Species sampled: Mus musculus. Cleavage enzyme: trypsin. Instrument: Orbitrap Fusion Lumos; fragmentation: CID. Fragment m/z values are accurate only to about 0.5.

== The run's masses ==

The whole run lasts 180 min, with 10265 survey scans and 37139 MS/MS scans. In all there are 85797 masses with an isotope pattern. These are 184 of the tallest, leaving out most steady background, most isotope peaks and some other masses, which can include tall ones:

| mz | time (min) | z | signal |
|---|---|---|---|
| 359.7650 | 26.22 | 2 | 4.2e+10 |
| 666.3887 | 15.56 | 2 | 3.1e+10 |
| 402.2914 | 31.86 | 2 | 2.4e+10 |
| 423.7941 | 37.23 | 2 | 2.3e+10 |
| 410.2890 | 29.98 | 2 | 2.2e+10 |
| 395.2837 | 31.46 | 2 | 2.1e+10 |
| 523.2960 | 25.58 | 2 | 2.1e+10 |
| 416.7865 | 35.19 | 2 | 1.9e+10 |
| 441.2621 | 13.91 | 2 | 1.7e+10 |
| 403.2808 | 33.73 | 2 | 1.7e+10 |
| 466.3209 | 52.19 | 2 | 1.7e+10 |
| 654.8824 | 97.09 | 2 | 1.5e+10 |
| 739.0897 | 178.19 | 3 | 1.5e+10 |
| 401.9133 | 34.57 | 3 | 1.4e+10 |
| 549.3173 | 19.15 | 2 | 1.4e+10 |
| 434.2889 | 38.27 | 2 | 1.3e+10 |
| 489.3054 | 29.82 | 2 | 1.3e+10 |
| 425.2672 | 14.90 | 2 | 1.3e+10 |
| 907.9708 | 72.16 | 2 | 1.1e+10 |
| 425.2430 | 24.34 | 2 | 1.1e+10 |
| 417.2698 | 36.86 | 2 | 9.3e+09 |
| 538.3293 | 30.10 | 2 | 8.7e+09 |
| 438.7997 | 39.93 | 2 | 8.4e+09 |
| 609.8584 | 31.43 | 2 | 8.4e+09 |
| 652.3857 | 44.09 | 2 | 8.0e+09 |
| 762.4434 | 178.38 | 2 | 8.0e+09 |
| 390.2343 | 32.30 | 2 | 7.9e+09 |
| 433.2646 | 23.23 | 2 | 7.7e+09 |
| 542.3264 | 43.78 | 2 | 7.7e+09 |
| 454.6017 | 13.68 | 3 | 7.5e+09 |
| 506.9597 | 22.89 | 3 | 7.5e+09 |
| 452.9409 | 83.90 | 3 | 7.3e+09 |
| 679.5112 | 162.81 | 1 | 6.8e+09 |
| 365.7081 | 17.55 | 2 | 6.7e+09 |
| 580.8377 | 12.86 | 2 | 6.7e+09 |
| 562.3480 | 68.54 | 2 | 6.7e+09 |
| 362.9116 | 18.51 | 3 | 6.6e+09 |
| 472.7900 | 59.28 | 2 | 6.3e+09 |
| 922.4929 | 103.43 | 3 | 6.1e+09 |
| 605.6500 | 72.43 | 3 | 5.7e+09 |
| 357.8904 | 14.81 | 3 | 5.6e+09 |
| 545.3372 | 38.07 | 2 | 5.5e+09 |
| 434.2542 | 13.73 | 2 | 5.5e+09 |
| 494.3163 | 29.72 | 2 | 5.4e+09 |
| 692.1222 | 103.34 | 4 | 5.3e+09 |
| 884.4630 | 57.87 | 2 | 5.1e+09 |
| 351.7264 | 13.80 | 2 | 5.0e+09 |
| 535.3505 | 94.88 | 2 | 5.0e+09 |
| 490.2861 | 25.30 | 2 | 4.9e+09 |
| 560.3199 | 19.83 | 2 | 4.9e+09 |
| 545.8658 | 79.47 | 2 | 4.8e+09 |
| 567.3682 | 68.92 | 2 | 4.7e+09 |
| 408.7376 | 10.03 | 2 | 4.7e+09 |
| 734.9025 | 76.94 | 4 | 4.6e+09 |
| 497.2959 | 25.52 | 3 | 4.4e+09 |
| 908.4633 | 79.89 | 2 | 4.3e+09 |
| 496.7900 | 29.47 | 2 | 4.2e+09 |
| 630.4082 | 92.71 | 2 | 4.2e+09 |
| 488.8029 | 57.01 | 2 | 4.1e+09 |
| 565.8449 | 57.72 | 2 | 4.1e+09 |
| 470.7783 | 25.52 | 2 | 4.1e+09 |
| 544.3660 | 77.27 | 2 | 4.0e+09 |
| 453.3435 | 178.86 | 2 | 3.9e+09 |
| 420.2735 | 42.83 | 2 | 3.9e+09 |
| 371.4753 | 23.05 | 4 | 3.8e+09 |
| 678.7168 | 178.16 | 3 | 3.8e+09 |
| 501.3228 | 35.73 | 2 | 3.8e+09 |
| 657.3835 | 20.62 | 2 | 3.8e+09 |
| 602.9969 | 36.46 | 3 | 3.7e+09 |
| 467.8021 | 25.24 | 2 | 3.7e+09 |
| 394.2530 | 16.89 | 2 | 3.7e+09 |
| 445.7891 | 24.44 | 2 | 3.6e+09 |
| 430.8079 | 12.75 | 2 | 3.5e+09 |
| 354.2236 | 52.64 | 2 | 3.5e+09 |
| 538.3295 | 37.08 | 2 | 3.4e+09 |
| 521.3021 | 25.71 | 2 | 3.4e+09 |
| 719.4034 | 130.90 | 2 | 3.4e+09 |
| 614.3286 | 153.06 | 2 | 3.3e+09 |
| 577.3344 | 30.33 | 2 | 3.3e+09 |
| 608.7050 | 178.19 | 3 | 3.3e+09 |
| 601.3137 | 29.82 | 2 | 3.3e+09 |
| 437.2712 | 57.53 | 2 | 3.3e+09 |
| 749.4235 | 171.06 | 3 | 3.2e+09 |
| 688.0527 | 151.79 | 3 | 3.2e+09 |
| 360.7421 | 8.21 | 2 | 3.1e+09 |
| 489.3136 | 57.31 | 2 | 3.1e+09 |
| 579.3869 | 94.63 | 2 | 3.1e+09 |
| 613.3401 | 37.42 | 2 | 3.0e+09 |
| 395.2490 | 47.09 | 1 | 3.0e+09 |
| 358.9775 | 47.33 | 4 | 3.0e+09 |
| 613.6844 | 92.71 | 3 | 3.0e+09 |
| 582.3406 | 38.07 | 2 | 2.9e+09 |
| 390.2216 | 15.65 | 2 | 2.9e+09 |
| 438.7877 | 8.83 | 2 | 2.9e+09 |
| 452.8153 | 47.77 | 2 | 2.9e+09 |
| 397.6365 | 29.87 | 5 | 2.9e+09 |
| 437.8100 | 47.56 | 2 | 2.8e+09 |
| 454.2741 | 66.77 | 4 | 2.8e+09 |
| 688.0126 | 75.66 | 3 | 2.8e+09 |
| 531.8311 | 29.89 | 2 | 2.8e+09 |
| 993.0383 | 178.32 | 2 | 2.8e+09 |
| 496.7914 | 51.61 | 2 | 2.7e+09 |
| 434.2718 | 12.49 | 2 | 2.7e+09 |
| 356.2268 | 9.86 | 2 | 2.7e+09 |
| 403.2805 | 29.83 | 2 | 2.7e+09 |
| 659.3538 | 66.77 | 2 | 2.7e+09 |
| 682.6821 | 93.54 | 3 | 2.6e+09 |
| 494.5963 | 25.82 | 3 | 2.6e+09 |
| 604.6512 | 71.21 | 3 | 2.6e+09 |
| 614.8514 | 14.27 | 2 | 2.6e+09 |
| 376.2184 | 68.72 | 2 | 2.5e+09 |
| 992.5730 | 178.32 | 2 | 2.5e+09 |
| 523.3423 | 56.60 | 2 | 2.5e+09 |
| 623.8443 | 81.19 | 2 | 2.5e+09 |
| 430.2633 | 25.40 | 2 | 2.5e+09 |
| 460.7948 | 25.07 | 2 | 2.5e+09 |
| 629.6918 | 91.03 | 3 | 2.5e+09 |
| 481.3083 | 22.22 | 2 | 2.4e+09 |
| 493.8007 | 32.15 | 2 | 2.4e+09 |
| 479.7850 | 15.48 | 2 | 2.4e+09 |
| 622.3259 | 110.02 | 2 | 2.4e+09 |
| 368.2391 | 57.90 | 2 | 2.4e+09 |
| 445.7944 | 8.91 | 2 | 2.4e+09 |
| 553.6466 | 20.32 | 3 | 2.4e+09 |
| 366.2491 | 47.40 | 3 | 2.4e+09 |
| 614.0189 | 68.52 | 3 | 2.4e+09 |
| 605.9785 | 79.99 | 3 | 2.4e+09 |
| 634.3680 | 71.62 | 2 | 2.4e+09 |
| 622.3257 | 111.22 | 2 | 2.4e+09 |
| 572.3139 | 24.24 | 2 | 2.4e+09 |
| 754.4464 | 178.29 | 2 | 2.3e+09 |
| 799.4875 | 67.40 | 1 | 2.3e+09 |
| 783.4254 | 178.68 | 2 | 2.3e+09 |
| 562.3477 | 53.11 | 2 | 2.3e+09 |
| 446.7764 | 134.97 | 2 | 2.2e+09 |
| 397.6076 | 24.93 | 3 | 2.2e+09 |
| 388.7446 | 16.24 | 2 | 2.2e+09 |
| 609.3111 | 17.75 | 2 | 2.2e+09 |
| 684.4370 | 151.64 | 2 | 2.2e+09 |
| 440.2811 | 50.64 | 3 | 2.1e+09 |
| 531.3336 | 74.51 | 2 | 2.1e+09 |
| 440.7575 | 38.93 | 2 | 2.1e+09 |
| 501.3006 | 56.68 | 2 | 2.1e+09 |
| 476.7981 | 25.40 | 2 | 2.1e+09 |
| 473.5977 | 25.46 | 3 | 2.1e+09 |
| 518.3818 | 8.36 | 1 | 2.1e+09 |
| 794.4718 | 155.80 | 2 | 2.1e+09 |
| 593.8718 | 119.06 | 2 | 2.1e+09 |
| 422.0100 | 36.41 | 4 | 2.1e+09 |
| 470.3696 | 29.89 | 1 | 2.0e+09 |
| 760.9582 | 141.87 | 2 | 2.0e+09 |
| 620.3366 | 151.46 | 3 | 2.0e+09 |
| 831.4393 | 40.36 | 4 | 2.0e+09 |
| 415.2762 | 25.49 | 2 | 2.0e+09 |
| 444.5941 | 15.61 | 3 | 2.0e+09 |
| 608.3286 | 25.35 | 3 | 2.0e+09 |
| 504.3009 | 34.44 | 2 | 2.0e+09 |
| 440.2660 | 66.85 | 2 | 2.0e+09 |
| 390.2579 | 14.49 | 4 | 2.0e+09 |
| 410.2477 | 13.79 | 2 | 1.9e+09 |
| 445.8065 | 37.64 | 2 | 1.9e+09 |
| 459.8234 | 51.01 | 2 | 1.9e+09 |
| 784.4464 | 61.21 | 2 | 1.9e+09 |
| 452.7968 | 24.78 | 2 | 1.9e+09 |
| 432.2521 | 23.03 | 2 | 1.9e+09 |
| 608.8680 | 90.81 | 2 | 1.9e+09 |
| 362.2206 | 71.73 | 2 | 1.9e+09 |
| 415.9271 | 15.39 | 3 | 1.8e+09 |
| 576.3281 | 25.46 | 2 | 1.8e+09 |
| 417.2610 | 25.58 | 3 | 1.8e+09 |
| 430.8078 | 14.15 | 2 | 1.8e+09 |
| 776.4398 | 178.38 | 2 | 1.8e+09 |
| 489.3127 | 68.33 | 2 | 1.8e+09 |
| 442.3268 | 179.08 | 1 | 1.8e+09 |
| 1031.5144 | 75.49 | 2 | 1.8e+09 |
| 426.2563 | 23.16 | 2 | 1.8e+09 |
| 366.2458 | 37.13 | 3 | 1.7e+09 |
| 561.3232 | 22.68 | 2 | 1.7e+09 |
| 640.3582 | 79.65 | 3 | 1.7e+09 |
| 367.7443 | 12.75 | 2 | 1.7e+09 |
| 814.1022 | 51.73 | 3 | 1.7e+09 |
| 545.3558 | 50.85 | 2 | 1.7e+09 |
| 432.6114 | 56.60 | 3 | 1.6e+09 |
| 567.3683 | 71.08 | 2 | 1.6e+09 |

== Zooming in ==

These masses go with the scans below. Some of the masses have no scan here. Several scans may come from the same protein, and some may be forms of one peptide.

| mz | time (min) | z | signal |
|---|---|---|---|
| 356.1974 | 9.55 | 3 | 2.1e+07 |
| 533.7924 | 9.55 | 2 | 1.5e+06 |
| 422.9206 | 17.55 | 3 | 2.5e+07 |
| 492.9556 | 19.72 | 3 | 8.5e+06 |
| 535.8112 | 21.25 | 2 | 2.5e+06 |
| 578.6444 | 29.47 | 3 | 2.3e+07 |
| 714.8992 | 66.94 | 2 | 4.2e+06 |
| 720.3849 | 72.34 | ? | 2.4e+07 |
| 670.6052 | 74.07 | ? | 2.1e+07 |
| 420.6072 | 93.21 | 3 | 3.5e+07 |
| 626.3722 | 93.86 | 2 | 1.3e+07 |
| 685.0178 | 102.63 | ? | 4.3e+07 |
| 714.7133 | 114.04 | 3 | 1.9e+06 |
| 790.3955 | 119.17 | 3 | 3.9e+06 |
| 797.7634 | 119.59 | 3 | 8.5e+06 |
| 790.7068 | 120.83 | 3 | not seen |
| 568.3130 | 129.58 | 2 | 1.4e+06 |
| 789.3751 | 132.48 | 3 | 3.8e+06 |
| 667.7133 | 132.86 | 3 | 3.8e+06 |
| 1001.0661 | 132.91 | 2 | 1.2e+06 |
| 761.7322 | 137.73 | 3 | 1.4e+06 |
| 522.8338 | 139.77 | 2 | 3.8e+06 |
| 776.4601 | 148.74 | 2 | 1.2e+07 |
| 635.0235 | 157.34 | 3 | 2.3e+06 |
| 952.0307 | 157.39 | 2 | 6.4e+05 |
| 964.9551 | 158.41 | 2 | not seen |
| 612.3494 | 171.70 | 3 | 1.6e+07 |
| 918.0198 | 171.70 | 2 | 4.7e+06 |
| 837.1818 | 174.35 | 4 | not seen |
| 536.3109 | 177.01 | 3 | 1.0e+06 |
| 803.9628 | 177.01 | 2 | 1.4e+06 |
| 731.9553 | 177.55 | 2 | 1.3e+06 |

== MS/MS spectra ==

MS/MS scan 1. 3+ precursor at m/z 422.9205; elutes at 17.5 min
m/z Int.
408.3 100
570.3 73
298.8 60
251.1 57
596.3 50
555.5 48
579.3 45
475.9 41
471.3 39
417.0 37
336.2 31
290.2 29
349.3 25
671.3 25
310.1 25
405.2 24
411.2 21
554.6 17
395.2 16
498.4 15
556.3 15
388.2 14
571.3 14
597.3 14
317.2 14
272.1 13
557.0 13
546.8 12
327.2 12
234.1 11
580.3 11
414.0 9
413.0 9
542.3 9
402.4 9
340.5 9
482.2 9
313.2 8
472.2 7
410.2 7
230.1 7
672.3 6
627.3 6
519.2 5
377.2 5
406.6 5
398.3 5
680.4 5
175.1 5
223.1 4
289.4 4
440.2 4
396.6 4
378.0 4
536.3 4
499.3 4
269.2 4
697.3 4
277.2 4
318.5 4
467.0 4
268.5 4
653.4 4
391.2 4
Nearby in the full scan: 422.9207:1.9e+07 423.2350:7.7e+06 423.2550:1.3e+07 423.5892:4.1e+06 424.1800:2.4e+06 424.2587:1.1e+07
Top candidate: (tmt)-SPGVTPARPR
Match probability: 0.99
From: Epidermal growth factor-like protein 7 (Egfl7, Q9QXT5)
Labelled peaks: 175.1 [y1] | 272.1 [y2] | 298.8 [y5++] | 317.2 [b1] | 327.2 [b5-H2O++] | 336.2 [b5++] | 349.3 [y6++] | 410.2 [y3-H2O] | 411.2 [y3-NH3 or b7-H2O++] | 417.0 [precursor-H2O+++] | 471.3 [b3] | 472.2 [b3 isotope] | 475.9 [y9++] | 482.2 [y4-NH3] | 498.4 [b8++] | 542.3 [a4] | 546.8 [b9++] | 570.3 [b4] | 571.3 [b4 isotope] | 596.3 [y5] | 597.3 [y5 isotope] | 671.3 [b5] | 672.3 [b5 isotope] | 697.3 [y6]

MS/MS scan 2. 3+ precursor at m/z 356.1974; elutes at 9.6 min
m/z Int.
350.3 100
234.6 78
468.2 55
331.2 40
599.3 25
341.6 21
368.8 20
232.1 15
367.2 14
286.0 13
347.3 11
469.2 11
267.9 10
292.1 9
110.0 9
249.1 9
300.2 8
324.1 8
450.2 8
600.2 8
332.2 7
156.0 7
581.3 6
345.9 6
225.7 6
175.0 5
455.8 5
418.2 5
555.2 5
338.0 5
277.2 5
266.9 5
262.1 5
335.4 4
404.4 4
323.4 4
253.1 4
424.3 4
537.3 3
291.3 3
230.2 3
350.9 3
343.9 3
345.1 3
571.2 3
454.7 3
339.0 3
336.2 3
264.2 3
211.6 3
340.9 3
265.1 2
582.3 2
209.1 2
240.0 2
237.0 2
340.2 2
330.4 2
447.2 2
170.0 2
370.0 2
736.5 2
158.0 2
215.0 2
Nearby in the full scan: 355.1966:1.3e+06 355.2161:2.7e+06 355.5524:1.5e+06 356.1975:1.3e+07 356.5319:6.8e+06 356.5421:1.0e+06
Top candidate: (tmt)-HTMHVGR
Match probability: 0.98
From: Cdc42 effector protein 4 (Cdc42ep4, Q9JM96) (or a close relative)
Labelled peaks: 110.0 [imm H] | 175.0 [y1] | 232.1 [y2] | 234.6 [y4++ or b2++] | 300.2 [y5++ or b3++] | 331.2 [y3] | 350.3 [precursor-H2O+++] | 367.2 [b1] | 368.8 [b4++] | 418.2 [b5++] | 450.2 [b2-H2O] | 468.2 [y4 or b2] | 599.3 [y5 or b3]

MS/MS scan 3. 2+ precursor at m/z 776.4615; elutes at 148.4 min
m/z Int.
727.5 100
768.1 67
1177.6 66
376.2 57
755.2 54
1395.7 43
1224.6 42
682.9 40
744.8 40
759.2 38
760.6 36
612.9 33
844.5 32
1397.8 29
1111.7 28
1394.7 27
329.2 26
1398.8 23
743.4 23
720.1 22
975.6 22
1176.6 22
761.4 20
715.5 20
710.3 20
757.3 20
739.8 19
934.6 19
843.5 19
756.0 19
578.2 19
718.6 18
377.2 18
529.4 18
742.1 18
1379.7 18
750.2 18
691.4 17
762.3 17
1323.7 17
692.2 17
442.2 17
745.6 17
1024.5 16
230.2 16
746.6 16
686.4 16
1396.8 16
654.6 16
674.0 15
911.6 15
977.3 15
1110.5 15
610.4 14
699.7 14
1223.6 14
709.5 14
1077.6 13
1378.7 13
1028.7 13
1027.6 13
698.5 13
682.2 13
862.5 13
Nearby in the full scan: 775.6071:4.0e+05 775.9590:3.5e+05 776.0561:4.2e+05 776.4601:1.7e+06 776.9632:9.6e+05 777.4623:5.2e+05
Top candidate: (tmt)-VISGQFLSDK(tmt)
Match probability: 0.55
From: 1-phosphatidylinositol 4,5-bisphosphate phosphodiesterase beta-3 (Plcb3, P51432), if the peptide is right
Labelled peaks: 329.2 [b1] | 376.2 [y1] | 377.2 [y1 isotope] | 442.2 [b2] | 529.4 [b3] | 578.2 [y3] | 691.4 [y4] | 843.5 [b6-H2O] | 844.5 [b6-NH3] | 1110.5 [y8] | 1176.6 [b9] | 1223.6 [y9]

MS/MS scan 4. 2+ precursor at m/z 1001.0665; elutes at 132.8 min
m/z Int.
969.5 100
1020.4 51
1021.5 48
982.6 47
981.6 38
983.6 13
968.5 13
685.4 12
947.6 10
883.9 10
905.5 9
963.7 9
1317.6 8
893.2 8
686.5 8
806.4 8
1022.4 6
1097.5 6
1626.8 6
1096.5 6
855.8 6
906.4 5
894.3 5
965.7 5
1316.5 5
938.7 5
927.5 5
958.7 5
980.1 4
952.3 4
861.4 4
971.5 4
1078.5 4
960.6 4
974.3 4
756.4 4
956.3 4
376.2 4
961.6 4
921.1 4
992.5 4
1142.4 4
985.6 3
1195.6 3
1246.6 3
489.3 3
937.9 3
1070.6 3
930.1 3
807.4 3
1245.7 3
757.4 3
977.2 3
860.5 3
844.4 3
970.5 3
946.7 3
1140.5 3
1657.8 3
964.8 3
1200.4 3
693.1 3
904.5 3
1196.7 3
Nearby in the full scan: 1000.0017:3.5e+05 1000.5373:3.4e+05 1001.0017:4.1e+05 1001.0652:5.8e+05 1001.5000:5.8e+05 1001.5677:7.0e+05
Top candidate: (tmt)-DSSSSLVDPQAPVIK(tmt)
Match probability: 0.99
From: FERM, ARHGEF and pleckstrin domain-containing protein 2 (Farp2, Q91VS8)
Labelled peaks: 376.2 [y1] | 489.3 [y2] | 685.4 [y4] | 693.1 [b5] | 756.4 [y5] | 806.4 [b6] | 807.4 [b6 isotope] | 905.5 [b7] | 906.4 [b7 isotope] | 981.6 [y7] | 1020.4 [b8] | 1078.5 [y8-H2O] | 1096.5 [y8] | 1195.6 [y9] | 1196.7 [y9 isotope] | 1245.7 [b10] | 1316.5 [b11]

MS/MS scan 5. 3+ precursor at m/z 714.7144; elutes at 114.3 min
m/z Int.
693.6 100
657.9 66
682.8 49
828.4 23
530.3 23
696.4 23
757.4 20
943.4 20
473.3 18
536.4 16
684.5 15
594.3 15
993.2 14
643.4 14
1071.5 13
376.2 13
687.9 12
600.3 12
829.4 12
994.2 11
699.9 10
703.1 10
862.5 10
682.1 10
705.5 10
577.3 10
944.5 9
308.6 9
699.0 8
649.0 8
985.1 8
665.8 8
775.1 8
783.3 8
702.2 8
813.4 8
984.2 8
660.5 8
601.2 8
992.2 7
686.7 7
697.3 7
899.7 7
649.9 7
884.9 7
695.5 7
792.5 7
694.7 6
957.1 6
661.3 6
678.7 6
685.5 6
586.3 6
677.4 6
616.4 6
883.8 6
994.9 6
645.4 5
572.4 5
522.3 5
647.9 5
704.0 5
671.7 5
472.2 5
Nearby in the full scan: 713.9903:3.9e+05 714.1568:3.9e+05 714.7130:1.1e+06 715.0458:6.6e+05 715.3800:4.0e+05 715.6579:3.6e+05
Top candidate: (tmt)-DRDITLQQDAYW(diox)K(tmt)
Match probability: 0.90
From: Microtubule-associated protein 1A (Map1a, Q9QYR6)
Labelled peaks: 308.6 [b3++] | 376.2 [y1] | 473.3 [a2] | 536.4 [y6++ or b7++] | 577.3 [y2-NH3] | 594.3 [y2] | 600.3 [b8++ or y7++] | 616.4 [b3] | 657.9 [b9++] | 684.5 [b10-H2O++] | 693.6 [b10++] | 757.4 [y3] | 828.4 [y4] | 829.4 [y4 isotope] | 943.4 [y5] | 944.5 [y5 isotope] | 1071.5 [y6]

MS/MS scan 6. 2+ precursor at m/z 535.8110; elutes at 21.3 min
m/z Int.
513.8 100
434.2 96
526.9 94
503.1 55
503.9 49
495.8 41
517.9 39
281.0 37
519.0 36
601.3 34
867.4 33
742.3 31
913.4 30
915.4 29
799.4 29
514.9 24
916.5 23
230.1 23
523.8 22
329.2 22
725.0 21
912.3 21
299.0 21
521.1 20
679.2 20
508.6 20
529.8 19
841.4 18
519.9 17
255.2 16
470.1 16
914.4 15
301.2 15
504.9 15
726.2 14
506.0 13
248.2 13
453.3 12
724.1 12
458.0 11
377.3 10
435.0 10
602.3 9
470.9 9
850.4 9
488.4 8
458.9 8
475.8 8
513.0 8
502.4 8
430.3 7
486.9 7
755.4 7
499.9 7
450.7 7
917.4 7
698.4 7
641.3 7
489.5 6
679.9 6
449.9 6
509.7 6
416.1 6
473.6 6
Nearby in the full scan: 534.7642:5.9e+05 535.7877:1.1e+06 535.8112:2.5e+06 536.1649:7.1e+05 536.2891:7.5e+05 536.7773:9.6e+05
Top candidate: (tmt)-VTGNPTPR
Match probability: 0.98
From: Palladin (Palld, Q9ET54)
Labelled peaks: 255.2 [y2-NH3] | 301.2 [a1] | 329.2 [b1] | 430.3 [b2] | 470.1 [y4] | 526.9 [precursor-H2O++] | 601.3 [b4] | 602.3 [b4 isotope] | 641.3 [y6] | 698.4 [b5] | 742.3 [y7] | 799.4 [b6]

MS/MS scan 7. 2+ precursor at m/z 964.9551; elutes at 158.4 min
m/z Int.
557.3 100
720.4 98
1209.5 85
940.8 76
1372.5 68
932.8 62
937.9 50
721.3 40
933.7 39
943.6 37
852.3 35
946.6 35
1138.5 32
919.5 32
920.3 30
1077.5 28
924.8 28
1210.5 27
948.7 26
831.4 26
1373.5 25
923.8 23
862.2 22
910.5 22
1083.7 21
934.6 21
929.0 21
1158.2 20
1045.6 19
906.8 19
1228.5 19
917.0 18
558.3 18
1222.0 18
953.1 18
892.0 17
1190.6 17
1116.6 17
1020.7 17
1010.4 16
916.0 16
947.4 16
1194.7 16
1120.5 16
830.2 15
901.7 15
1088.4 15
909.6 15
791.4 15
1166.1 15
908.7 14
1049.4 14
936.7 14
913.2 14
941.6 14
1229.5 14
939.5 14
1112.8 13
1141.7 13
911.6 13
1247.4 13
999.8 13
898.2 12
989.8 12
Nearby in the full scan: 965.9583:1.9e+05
Top candidate: (ac)-SM(ox)DVTFLGTGAAYPSPTR
Match probability: 0.90
From: Zinc phosphodiesterase ELAC protein 1 (Elac1, Q8VEB6)
Labelled peaks: 557.3 [y5] | 558.3 [y5 isotope] | 720.4 [y6] | 721.3 [y6 isotope] | 791.4 [y7] | 852.3 [b7] | 919.5 [y9] | 1010.4 [b9] | 1049.4 [b10-H2O] | 1077.5 [y11] | 1120.5 [b11-H2O] | 1138.5 [b11] | 1190.6 [y12] | 1209.5 [b12] | 1210.5 [b12 isotope] | 1372.5 [b13] | 1373.5 [b13 isotope]

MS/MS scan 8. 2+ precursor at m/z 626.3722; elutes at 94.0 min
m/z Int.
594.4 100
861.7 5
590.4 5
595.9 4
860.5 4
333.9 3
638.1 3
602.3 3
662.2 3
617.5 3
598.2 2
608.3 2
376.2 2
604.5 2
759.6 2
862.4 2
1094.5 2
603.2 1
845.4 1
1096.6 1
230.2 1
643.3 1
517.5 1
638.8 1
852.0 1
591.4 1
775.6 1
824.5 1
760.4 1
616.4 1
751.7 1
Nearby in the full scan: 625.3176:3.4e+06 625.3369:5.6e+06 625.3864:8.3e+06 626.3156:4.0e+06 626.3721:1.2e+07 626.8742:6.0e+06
Top candidate: (tmt)-LGM(ox)DLTK(tmt)
Match probability: 0.50
Lower-ranked matches: (tmt)-METALTK(tmt) (0.40)
Different peptides fit this precursor.
From: Oxysterol-binding protein-related protein 9 (Osbpl9, A2A8Z1) (or a close relative), if the peptide is right
Labelled peaks under the best match: 590.4 [y3] | 591.4 [y3 isotope] | 617.5 [precursor-H2O++] | 662.2 [b4]

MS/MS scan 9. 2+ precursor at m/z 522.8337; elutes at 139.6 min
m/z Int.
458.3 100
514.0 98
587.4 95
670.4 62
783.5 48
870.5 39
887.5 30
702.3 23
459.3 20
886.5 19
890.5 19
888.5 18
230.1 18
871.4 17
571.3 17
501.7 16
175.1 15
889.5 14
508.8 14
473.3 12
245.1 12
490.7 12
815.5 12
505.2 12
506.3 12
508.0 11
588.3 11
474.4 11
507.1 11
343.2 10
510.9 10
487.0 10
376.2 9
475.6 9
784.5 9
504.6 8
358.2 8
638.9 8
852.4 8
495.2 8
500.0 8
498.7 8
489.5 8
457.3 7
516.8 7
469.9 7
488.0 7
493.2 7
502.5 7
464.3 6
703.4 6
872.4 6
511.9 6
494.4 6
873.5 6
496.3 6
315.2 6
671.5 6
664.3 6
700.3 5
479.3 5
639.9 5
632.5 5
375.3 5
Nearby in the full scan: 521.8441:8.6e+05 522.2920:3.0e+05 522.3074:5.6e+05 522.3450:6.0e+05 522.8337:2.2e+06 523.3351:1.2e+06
Top candidate: (tmt)-LDLVISR
Match probability: 0.80
Lower-ranked matches: (tmt)-LDLVLSR (0.20)
I/L variants: identical fragment masses.
From: Glutamate receptor-interacting protein 1 (Grip1, Q925T6) (or a close relative)
Labelled peaks under the best match: 175.1 [y1] | 245.1 [y2-NH3] | 315.2 [a1] | 343.2 [b1] | 358.2 [y3-NH3] | 375.3 [y3] | 457.3 [y4-NH3] | 458.3 [b2] | 459.3 [b2 isotope] | 514.0 [precursor-H2O++] | 571.3 [b3] | 587.4 [y5] | 588.3 [y5 isotope] | 670.4 [b4] | 671.5 [b4 isotope] | 702.3 [y6] | 703.4 [y6 isotope] | 783.5 [b5] | 784.5 [b5 isotope] | 852.4 [b6-H2O] | 870.5 [b6] | 871.4 [b6 isotope]

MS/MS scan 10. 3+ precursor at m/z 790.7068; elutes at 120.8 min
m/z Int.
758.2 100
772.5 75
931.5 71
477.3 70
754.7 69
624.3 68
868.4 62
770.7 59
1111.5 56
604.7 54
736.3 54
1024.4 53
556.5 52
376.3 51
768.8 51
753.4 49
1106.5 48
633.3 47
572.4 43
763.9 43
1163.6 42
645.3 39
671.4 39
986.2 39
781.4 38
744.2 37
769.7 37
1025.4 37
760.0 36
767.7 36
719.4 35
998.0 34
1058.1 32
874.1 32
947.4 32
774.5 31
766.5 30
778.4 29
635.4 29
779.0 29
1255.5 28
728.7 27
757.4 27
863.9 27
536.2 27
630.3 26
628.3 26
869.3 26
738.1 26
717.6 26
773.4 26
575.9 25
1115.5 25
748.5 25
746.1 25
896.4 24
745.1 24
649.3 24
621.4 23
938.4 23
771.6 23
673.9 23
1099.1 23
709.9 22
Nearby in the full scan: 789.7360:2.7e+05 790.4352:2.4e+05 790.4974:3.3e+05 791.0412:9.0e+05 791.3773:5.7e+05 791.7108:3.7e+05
Top candidate: (tmt)-GAGGYTC(cam)QSGSGW(kyn)DEFTK(tmt)
Match probability: 0.85
From: Desmoplakin (Dsp, E9Q557)
Labelled peaks: 376.3 [y1] | 477.3 [y2] | 556.5 [b9++] | 575.9 [b10-H2O++] | 621.4 [y9-H2O++] | 624.3 [y3] | 628.3 [b11++] | 630.3 [y9++] | 635.4 [b5] | 673.9 [y10++] | 736.3 [b6] | 738.1 [y11++] | 753.4 [y4] | 868.4 [y5] | 869.3 [y5 isotope] | 874.1 [b15++] | 896.4 [b7] | 938.4 [b16-H2O++] | 947.4 [b16++] | 998.0 [b17++] | 1024.4 [b8] | 1025.4 [b8 isotope] | 1111.5 [b9] | 1115.5 [y7] | 1255.5 [b11]

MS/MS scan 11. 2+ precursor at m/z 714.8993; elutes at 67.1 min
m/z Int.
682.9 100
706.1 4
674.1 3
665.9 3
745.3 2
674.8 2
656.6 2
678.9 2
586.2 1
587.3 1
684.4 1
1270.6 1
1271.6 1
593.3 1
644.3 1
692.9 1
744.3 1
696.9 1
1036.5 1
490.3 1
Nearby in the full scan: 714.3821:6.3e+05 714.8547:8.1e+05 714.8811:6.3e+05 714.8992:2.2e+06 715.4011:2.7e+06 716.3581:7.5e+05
Top candidate: (tmt)-YSLQAM(ox)NK(tmt)
Match probability: 0.90
From: Myb-binding protein 1A (Mybbp1a, Q7TPV4)
Labelled peaks: 490.3 [y2] | 706.1 [precursor-H2O++]

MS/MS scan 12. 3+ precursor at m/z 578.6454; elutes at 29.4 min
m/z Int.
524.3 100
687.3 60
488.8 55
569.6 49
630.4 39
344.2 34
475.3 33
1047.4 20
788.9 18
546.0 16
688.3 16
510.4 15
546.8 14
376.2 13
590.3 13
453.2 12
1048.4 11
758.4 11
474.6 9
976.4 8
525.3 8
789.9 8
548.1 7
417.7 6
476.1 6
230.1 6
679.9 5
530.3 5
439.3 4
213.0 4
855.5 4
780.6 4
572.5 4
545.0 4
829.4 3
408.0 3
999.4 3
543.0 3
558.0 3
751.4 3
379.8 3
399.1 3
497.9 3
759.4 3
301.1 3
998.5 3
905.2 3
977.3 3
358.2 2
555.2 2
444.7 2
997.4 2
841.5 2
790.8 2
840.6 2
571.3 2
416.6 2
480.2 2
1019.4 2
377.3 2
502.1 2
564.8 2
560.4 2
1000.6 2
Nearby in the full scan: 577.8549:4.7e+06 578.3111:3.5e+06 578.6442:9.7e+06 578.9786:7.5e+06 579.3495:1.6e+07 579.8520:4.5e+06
Top candidate: (tmt)-RAC(cam)GC(cam)AAAPDVK(tmt)
Match probability: 0.99
From: Tenascin (Tnc, Q80YX1)
Labelled peaks: 344.2 [y4++] | 376.2 [y1] | 377.3 [y1 isotope] | 439.3 [b2-H2O] | 453.2 [b6++] | 475.3 [y2] | 476.1 [y2 isotope] | 488.8 [b7++] | 524.3 [b8++] | 590.3 [y3] | 630.4 [b10++] | 679.9 [b11++] | 687.3 [y4] | 688.3 [y4 isotope] | 758.4 [y5] | 759.4 [y5 isotope] | 829.4 [y6] | 976.4 [b7] | 977.3 [b7 isotope] | 1047.4 [b8] | 1048.4 [b8 isotope]

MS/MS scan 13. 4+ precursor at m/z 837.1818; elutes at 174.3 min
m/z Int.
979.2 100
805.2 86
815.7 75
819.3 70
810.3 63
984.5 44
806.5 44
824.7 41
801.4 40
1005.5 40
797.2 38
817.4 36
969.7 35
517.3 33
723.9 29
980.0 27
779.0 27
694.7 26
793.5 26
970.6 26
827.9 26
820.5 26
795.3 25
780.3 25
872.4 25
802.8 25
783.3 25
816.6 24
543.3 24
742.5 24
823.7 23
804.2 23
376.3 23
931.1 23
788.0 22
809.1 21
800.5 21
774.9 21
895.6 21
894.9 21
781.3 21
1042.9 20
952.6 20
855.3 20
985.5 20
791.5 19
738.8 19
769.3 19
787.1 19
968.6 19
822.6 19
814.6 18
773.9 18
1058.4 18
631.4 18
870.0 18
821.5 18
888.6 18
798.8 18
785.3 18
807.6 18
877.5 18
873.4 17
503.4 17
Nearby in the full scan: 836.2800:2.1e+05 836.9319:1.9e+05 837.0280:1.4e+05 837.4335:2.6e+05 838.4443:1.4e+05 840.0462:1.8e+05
Top candidate: (tmt)-ESAPQLEM(ox)EQPAPLGTEAQSPLGSFQK(tmt) with an M+1 precursor
Match probability: 0.75
Lower-ranked matches: (tmt)-ESAPQLEMEQP(ox)APLGTEAQSPLGSFQK(tmt) with an M+1 precursor (0.10)
Same sequence; the site is what is uncertain.
From: Transforming, acidic coiled-coil containing protein 2 (Tacc2, E9Q8T1)
Labelled peaks under the best match: 376.3 [y1] | 503.4 [y7++] | 517.3 [b3] | 742.5 [b5] | 795.3 [y5] | 855.3 [b6] | 894.9 [y15++] | 979.2 [y17++] | 984.5 [b7] | 985.5 [b7 isotope] | 1005.5 [y7]

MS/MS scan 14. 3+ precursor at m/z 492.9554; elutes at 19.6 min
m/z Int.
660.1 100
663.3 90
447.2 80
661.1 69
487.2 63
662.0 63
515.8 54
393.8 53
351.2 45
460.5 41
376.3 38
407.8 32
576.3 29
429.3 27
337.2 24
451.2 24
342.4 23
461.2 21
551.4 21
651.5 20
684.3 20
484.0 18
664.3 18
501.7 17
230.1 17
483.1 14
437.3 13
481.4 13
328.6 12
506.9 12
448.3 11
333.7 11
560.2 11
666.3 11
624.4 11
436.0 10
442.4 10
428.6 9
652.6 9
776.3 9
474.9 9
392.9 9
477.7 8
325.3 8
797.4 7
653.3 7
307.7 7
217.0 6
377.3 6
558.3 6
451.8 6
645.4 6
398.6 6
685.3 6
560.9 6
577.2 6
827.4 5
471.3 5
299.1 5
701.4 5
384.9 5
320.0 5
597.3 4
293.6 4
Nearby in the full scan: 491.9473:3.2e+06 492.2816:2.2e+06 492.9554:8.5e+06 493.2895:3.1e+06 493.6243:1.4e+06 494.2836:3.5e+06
Top candidate: (tmt)-RNNSISEAK(tmt)
Match probability: 0.99
From: 1-phosphatidylinositol 4,5-bisphosphate phosphodiesterase beta-3 (Plcb3, P51432)
Labelled peaks: 307.7 [b3++] | 342.4 [b4-H2O++] | 351.2 [b4++] | 376.3 [y1] | 377.3 [y1 isotope] | 407.8 [b5++] | 429.3 [y2-H2O] | 442.4 [b6-H2O++] | 447.2 [y2] | 448.3 [y2 isotope] | 451.2 [b6++] | 487.2 [precursor-H2O+++] | 506.9 [b7-H2O++] | 515.8 [b7++] | 551.4 [b8++] | 558.3 [y3-H2O] | 576.3 [y3] | 577.2 [y3 isotope] | 597.3 [b3-NH3] | 663.3 [y4] | 664.3 [y4 isotope] | 701.4 [b4] | 776.3 [y5] | 797.4 [b5-NH3]

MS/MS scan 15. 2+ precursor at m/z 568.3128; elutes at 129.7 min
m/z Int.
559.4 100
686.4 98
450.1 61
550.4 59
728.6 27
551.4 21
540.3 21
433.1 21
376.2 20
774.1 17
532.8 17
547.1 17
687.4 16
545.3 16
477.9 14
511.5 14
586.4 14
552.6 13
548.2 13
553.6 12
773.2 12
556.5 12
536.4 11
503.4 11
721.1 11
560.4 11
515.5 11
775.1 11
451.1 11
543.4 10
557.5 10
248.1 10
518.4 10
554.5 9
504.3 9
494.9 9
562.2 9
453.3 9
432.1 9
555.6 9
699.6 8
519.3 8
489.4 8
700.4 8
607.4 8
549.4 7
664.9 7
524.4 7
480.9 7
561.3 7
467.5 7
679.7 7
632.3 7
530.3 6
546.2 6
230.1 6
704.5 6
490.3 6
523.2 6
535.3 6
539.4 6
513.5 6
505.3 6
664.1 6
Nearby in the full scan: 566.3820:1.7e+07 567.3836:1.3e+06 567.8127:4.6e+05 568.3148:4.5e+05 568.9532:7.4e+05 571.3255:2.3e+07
Top candidate: not identified

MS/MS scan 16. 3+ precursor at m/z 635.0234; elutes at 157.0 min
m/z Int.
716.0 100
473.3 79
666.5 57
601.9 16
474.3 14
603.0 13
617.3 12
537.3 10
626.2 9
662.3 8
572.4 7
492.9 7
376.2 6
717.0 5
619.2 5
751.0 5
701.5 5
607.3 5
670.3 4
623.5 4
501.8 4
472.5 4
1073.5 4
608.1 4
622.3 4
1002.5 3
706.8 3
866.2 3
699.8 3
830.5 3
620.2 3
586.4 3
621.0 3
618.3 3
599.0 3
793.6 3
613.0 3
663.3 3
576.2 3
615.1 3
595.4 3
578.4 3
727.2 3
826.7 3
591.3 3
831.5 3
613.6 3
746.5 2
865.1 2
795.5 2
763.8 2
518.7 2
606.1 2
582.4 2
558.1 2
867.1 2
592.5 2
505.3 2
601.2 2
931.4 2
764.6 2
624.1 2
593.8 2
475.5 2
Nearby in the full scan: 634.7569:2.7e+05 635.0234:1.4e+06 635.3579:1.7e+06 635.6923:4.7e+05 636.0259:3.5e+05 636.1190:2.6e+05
Top candidate: (tmt)-GDFLPATAAEEVPK(tmt)
Match probability: 0.99
From: Transforming, acidic coiled-coil containing protein 2 (Tacc2, E9Q8T1)
Labelled peaks: 376.2 [y1] | 473.3 [y2] | 474.3 [y2 isotope] | 537.3 [y8++ or b9++] | 572.4 [y3] | 601.9 [b10++] | 662.3 [b4] | 663.3 [b4 isotope] | 666.5 [b11++] | 701.5 [y4] | 716.0 [b12++] | 931.4 [b7] | 1002.5 [b8]

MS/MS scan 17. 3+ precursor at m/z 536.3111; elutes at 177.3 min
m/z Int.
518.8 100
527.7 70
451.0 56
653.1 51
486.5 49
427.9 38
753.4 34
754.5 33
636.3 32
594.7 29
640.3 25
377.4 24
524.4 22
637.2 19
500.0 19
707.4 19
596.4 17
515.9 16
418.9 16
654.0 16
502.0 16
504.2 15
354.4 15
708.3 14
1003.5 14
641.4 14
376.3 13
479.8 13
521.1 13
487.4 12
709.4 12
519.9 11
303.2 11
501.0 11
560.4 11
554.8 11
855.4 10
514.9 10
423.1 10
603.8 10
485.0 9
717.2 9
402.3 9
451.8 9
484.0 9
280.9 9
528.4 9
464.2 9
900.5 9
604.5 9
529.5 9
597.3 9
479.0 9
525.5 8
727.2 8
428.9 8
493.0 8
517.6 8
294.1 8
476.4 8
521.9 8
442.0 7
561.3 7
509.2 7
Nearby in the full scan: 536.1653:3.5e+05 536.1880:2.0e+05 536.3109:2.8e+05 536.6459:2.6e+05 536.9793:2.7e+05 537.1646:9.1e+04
Top candidate: (tmt)-TVPLLFASM(ox)VQR
Match probability: 0.99
From: Long-chain fatty acid transport protein 4 (Slc27a4, Q91VE0)
Labelled peaks: 303.2 [y2 or a1] | 354.4 [y6++] | 402.3 [y3 or a2] | 427.9 [y7++] | 442.0 [b6-H2O++] | 451.0 [b6++] | 486.5 [b7++] | 509.2 [b3-H2O] | 603.8 [b9++] | 636.3 [y5] | 640.3 [b4] | 641.4 [b4 isotope] | 653.1 [b10++] | 707.4 [y6] | 717.2 [b11++] | 753.4 [b5] | 900.5 [b6]

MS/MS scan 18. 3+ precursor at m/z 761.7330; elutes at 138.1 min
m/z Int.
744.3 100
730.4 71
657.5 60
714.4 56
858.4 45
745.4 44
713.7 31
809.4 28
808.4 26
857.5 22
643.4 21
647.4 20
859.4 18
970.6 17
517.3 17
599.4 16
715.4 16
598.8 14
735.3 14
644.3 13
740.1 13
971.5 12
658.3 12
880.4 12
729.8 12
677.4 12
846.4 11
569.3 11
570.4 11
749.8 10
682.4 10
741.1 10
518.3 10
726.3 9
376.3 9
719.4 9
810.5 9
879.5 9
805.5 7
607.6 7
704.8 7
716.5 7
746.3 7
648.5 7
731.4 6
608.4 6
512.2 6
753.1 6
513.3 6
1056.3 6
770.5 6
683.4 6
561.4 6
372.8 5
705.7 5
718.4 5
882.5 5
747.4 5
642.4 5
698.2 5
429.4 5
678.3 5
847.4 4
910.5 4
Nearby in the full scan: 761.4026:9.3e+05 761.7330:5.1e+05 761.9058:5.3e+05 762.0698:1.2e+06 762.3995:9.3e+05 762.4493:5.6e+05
Top candidate: (tmt)-DGDPPM(ox)PTTGVILPSGNTLR
Match probability: 0.90
From: FRY like transcription coactivator (Fryl, F8VQ05)
Labelled peaks: 372.8 [y7++] | 517.3 [b3] | 598.8 [b10-H2O++] | 647.4 [y6] | 657.5 [b11++] | 713.7 [y14++ or b12++] | 744.3 [y7] | 745.4 [y7 isotope] | 770.5 [b13++] | 857.5 [y8] | 858.4 [b6] | 859.4 [b6 isotope] | 970.6 [y9] | 971.5 [y9 isotope] | 1056.3 [b8]

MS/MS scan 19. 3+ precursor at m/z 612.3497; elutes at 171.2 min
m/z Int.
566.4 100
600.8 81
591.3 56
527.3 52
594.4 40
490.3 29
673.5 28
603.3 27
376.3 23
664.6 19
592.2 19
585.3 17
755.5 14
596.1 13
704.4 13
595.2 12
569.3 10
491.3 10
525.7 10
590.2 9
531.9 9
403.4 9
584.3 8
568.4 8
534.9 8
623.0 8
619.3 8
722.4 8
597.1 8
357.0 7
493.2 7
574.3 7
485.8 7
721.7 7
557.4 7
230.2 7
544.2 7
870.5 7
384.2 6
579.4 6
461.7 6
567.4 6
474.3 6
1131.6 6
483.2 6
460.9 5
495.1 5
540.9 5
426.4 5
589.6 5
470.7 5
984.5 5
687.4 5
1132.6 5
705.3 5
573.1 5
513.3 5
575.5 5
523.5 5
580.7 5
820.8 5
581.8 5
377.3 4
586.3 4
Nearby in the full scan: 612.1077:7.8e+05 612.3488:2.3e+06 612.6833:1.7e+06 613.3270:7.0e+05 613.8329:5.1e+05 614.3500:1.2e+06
Top candidate: (tmt)-LIEAVDNM(ox)LTNK(tmt)
Match probability: 0.99
From: EH domain-containing protein 4 (Ehd4, Q9EQP2)
Labelled peaks: 376.3 [y1] | 377.3 [y1 isotope] | 483.2 [y6++] | 490.3 [y2] | 491.3 [y2 isotope] | 531.9 [y7-H2O++] | 540.9 [y7++] | 566.4 [b8++] | 568.4 [b3-NH3] | 574.3 [y3-NH3] | 585.3 [b3] | 586.3 [b3 isotope] | 590.2 [y8++] | 591.3 [y3] | 592.2 [y3 isotope] | 623.0 [b9++] | 664.6 [b10-H2O++] | 673.5 [b10++] | 704.4 [y4] | 705.3 [y4 isotope] | 755.5 [b5] | 870.5 [b6] | 984.5 [b7] | 1131.6 [b8] | 1132.6 [b8 isotope]

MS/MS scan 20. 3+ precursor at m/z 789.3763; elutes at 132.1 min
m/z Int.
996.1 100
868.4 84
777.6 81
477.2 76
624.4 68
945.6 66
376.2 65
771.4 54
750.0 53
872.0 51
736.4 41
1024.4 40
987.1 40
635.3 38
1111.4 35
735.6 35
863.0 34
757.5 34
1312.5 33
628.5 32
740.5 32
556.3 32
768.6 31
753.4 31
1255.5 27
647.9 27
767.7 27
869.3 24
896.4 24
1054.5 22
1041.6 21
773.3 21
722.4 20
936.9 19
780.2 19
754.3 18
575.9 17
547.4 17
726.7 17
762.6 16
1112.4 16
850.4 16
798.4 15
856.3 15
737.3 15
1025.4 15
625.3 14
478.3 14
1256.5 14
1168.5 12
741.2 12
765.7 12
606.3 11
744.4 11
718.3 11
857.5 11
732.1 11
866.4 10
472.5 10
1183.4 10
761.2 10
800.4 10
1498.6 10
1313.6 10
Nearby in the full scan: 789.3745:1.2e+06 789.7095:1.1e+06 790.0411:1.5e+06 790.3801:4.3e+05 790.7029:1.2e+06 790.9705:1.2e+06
Relative to scan 10, the neutral mass is about 3.99 Da lighter. The peaks in common include that scan's b7, b8, b9++, y1, y2, y3, y4 and y5. Moved by the same mass, divided by the ion's charge: that scan's b15++ to 872.0, b16++ to 945.6, b17++ to 996.1.
Top candidate: (tmt)-GAGGYTC(cam)QSGSGWDEFTK(tmt)
Match probability: 0.99
From: Desmoplakin (Dsp, E9Q557)
Labelled peaks: 376.2 [y1] | 477.2 [y2] | 478.3 [y2 isotope] | 556.3 [b9++] | 575.9 [b10-H2O++] | 606.3 [y3-H2O] | 624.4 [y3] | 625.3 [y3 isotope] | 628.5 [y9++ or b11++] | 635.3 [b5] | 647.9 [b12-H2O++] | 718.3 [b6-H2O] | 735.6 [y11++] | 736.4 [b6] | 737.3 [b6 isotope] | 750.0 [b13++] | 753.4 [y4] | 754.3 [y4 isotope] | 798.4 [b14-H2O++] | 850.4 [y5-H2O] | 863.0 [b15-H2O++] | 866.4 [y13++] | 868.4 [y5] | 869.3 [y5 isotope] | 872.0 [b15++] | 896.4 [b7] | 945.6 [b16++] | 987.1 [b17-H2O++] | 996.1 [b17++] | 1024.4 [b8] | 1025.4 [b8 isotope] | 1054.5 [y6] | 1111.4 [y7 or b9] | 1168.5 [b10] | 1255.5 [y9 or b11] | 1312.5 [b12] | 1313.6 [b12 isotope] | 1498.6 [b13]

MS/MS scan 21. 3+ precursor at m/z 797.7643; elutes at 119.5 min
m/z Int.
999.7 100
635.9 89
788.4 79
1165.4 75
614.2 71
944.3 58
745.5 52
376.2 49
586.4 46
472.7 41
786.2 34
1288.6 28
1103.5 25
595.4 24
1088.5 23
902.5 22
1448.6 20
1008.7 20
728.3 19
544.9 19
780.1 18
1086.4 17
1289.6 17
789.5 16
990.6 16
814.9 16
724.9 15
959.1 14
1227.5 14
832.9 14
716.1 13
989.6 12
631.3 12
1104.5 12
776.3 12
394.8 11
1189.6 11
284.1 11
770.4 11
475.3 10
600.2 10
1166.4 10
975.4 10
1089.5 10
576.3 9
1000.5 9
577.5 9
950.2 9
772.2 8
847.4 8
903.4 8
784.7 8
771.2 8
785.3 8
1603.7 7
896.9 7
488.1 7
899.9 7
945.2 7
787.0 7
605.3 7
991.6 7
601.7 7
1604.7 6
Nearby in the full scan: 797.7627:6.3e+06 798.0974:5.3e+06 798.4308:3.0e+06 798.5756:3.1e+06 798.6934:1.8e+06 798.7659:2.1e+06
Top candidate: (tmt)-SNSLSEQLTVNSNPDTVK(tmt)
Match probability: 0.99
From: FK506-binding protein 15 (Fkbp15, Q6P9Q6)
Labelled peaks: 376.2 [y1] | 394.8 [y5++] | 475.3 [y2] | 488.1 [b7++] | 544.9 [b8++] | 576.3 [y3] | 586.4 [b9-H2O++] | 595.4 [b9++] | 601.7 [y9++] | 614.2 [b4-NH3] | 631.3 [b4] | 635.9 [b10-H2O++] | 745.5 [b12++] | 770.4 [y5-H2O] | 788.4 [y5] | 789.5 [y5 isotope] | 847.4 [b6] | 902.5 [y6] | 903.4 [y6 isotope] | 950.2 [b16-H2O++] | 959.1 [b16++] | 975.4 [b7] | 989.6 [y7] | 999.7 [b17-H2O++] | 1008.7 [b17++] | 1086.4 [y8-NH3] | 1088.5 [b8] | 1089.5 [b8 isotope] | 1103.5 [y8] | 1104.5 [y8 isotope] | 1189.6 [b9] | 1288.6 [b10] | 1289.6 [b10 isotope] | 1603.7 [b13] | 1604.7 [b13 isotope]

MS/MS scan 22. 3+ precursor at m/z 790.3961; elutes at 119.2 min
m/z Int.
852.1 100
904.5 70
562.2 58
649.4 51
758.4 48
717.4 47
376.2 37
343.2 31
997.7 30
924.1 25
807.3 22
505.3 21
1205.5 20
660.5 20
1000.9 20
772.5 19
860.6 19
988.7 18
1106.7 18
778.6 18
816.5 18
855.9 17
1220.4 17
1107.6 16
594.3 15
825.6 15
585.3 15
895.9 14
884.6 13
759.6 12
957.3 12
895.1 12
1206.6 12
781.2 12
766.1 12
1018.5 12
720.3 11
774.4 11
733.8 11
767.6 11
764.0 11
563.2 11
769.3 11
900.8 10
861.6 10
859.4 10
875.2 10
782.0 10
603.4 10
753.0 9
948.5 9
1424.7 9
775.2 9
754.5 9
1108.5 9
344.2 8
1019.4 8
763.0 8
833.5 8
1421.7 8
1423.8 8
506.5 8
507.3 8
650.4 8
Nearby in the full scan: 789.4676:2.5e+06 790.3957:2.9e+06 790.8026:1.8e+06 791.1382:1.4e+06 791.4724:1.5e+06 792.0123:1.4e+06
Top candidate: (tmt)-LPM(ox)GSQC(cam)SVDLESASGEK(tmt)
Match probability: 0.99
From: Tenascin (Tnc, Q80YX1)
Labelled peaks: 343.2 [b1] | 376.2 [y1] | 505.3 [y2] | 562.2 [y3] | 563.2 [y3 isotope] | 594.3 [b9-H2O++] | 603.4 [b9++] | 649.4 [y4] | 650.4 [y4 isotope] | 717.4 [b11++] | 720.3 [y5] | 807.3 [y6] | 816.5 [b13-H2O++] | 825.6 [b13++] | 852.1 [b14-H2O++] | 859.4 [b6] | 904.5 [b15++] | 924.1 [b16-H2O++] | 997.7 [b17++] | 1205.5 [b9] | 1206.6 [b9 isotope]

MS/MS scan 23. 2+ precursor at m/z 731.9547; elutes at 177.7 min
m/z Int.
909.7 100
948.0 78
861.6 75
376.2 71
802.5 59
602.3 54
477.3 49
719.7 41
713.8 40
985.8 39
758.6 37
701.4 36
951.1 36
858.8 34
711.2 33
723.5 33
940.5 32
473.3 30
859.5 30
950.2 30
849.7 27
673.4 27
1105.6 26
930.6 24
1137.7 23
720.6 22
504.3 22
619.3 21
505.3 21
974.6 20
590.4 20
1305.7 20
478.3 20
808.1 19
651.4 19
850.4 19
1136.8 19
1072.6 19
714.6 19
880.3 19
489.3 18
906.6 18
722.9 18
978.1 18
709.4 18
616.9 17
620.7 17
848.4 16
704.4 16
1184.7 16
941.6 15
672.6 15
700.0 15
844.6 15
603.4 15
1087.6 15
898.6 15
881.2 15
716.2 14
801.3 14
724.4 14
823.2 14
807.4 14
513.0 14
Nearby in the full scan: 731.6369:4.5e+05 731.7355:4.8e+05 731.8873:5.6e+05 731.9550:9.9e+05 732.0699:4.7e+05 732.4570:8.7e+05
Top candidate: (tmt)-QFNLEIIK(tmt)
Match probability: 0.95
From: FRY like transcription coactivator (Fryl, F8VQ05)
Labelled peaks: 376.2 [y1] | 477.3 [a2] | 489.3 [y2] | 602.3 [y3] | 603.4 [y3 isotope] | 619.3 [b3] | 722.9 [precursor-H2O++] | 844.6 [y5] | 861.6 [b5] | 974.6 [b6] | 1087.6 [b7] | 1105.6 [y7]

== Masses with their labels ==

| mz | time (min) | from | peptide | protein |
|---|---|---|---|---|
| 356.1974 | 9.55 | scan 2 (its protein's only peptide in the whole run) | (tmt)-HTMHVGR | Cdc42ep4 (or a close relative) (rests on one peptide) |
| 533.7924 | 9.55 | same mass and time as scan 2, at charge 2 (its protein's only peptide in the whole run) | (tmt)-HTMHVGR | Cdc42ep4 (or a close relative) (rests on one peptide) |
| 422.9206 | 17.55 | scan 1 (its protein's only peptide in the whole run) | (tmt)-SPGVTPARPR | Egfl7 (rests on one peptide) |
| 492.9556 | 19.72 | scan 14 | (tmt)-RNNSISEAK(tmt) | Plcb3 |
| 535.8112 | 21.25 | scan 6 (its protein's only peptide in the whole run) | (tmt)-VTGNPTPR | Palld (rests on one peptide) |
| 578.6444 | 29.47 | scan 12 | (tmt)-RAC(cam)GC(cam)AAAPDVK(tmt) | Tnc |
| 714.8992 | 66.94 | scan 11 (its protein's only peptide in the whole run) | (tmt)-YSLQAM(ox)NK(tmt) | Mybbp1a (rests on one peptide) |
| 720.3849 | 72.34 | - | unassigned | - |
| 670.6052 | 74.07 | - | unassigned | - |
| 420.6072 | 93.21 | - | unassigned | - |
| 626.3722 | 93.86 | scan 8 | (tmt)-LGM(ox)DLTK(tmt) (uncertain) | Osbpl9 (or a close relative), if the peptide is right |
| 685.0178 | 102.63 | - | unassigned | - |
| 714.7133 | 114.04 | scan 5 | (tmt)-DRDITLQQDAYW(diox)K(tmt) | Map1a |
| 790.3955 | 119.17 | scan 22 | (tmt)-LPM(ox)GSQC(cam)SVDLESASGEK(tmt) | Tnc |
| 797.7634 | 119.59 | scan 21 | (tmt)-SNSLSEQLTVNSNPDTVK(tmt) | Fkbp15 |
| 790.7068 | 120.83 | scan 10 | (tmt)-GAGGYTC(cam)QSGSGW(kyn)DEFTK(tmt) | Dsp |
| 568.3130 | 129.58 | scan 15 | unassigned | - |
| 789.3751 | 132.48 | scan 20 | (tmt)-GAGGYTC(cam)QSGSGWDEFTK(tmt) | Dsp |
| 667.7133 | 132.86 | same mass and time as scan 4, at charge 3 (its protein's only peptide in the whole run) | (tmt)-DSSSSLVDPQAPVIK(tmt) | Farp2 (rests on one peptide) |
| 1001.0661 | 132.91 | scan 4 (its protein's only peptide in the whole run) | (tmt)-DSSSSLVDPQAPVIK(tmt) | Farp2 (rests on one peptide) |
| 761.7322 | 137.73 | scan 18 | (tmt)-DGDPPM(ox)PTTGVILPSGNTLR | Fryl |
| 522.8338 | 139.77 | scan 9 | (tmt)-LDLVISR (I or L uncertain) | Grip1 (or a close relative) |
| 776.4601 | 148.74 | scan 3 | (tmt)-VISGQFLSDK(tmt) (uncertain) | Plcb3, if the peptide is right |
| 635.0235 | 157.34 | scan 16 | (tmt)-GDFLPATAAEEVPK(tmt) | Tacc2 |
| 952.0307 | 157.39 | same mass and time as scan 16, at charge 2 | (tmt)-GDFLPATAAEEVPK(tmt) | Tacc2 |
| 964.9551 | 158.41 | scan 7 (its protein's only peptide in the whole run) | (ac)-SM(ox)DVTFLGTGAAYPSPTR | Elac1 (rests on one peptide) |
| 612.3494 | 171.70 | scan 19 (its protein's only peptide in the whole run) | (tmt)-LIEAVDNM(ox)LTNK(tmt) | Ehd4 (rests on one peptide) |
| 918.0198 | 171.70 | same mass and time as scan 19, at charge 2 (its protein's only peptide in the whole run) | (tmt)-LIEAVDNM(ox)LTNK(tmt) | Ehd4 (rests on one peptide) |
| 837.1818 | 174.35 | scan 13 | (tmt)-ESAPQLEM(ox)EQPAPLGTEAQSPLGSFQK(tmt) with an M+1 precursor (site uncertain) | Tacc2 |
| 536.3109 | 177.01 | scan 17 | (tmt)-TVPLLFASM(ox)VQR | Slc27a4 |
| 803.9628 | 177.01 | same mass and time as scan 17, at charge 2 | (tmt)-TVPLLFASM(ox)VQR | Slc27a4 |
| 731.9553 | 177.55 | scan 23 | (tmt)-QFNLEIIK(tmt) | Fryl |

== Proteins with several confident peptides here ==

- Scans 12 and 22: 2 peptides of Tenascin (Tnc, Q80YX1). These scans cover residues 58-75 and 109-120 of its 2110 residues.
- Scans 13 and 16: 2 peptides of Transforming, acidic coiled-coil containing protein 2 (Tacc2, E9Q8T1). These scans cover residues 683-696 and 1042-1068 of its 2879 residues.
- Scans 18 and 23: 2 peptides of FRY like transcription coactivator (Fryl, F8VQ05). These scans cover residues 465-484 and 2222-2229 of its 3007 residues.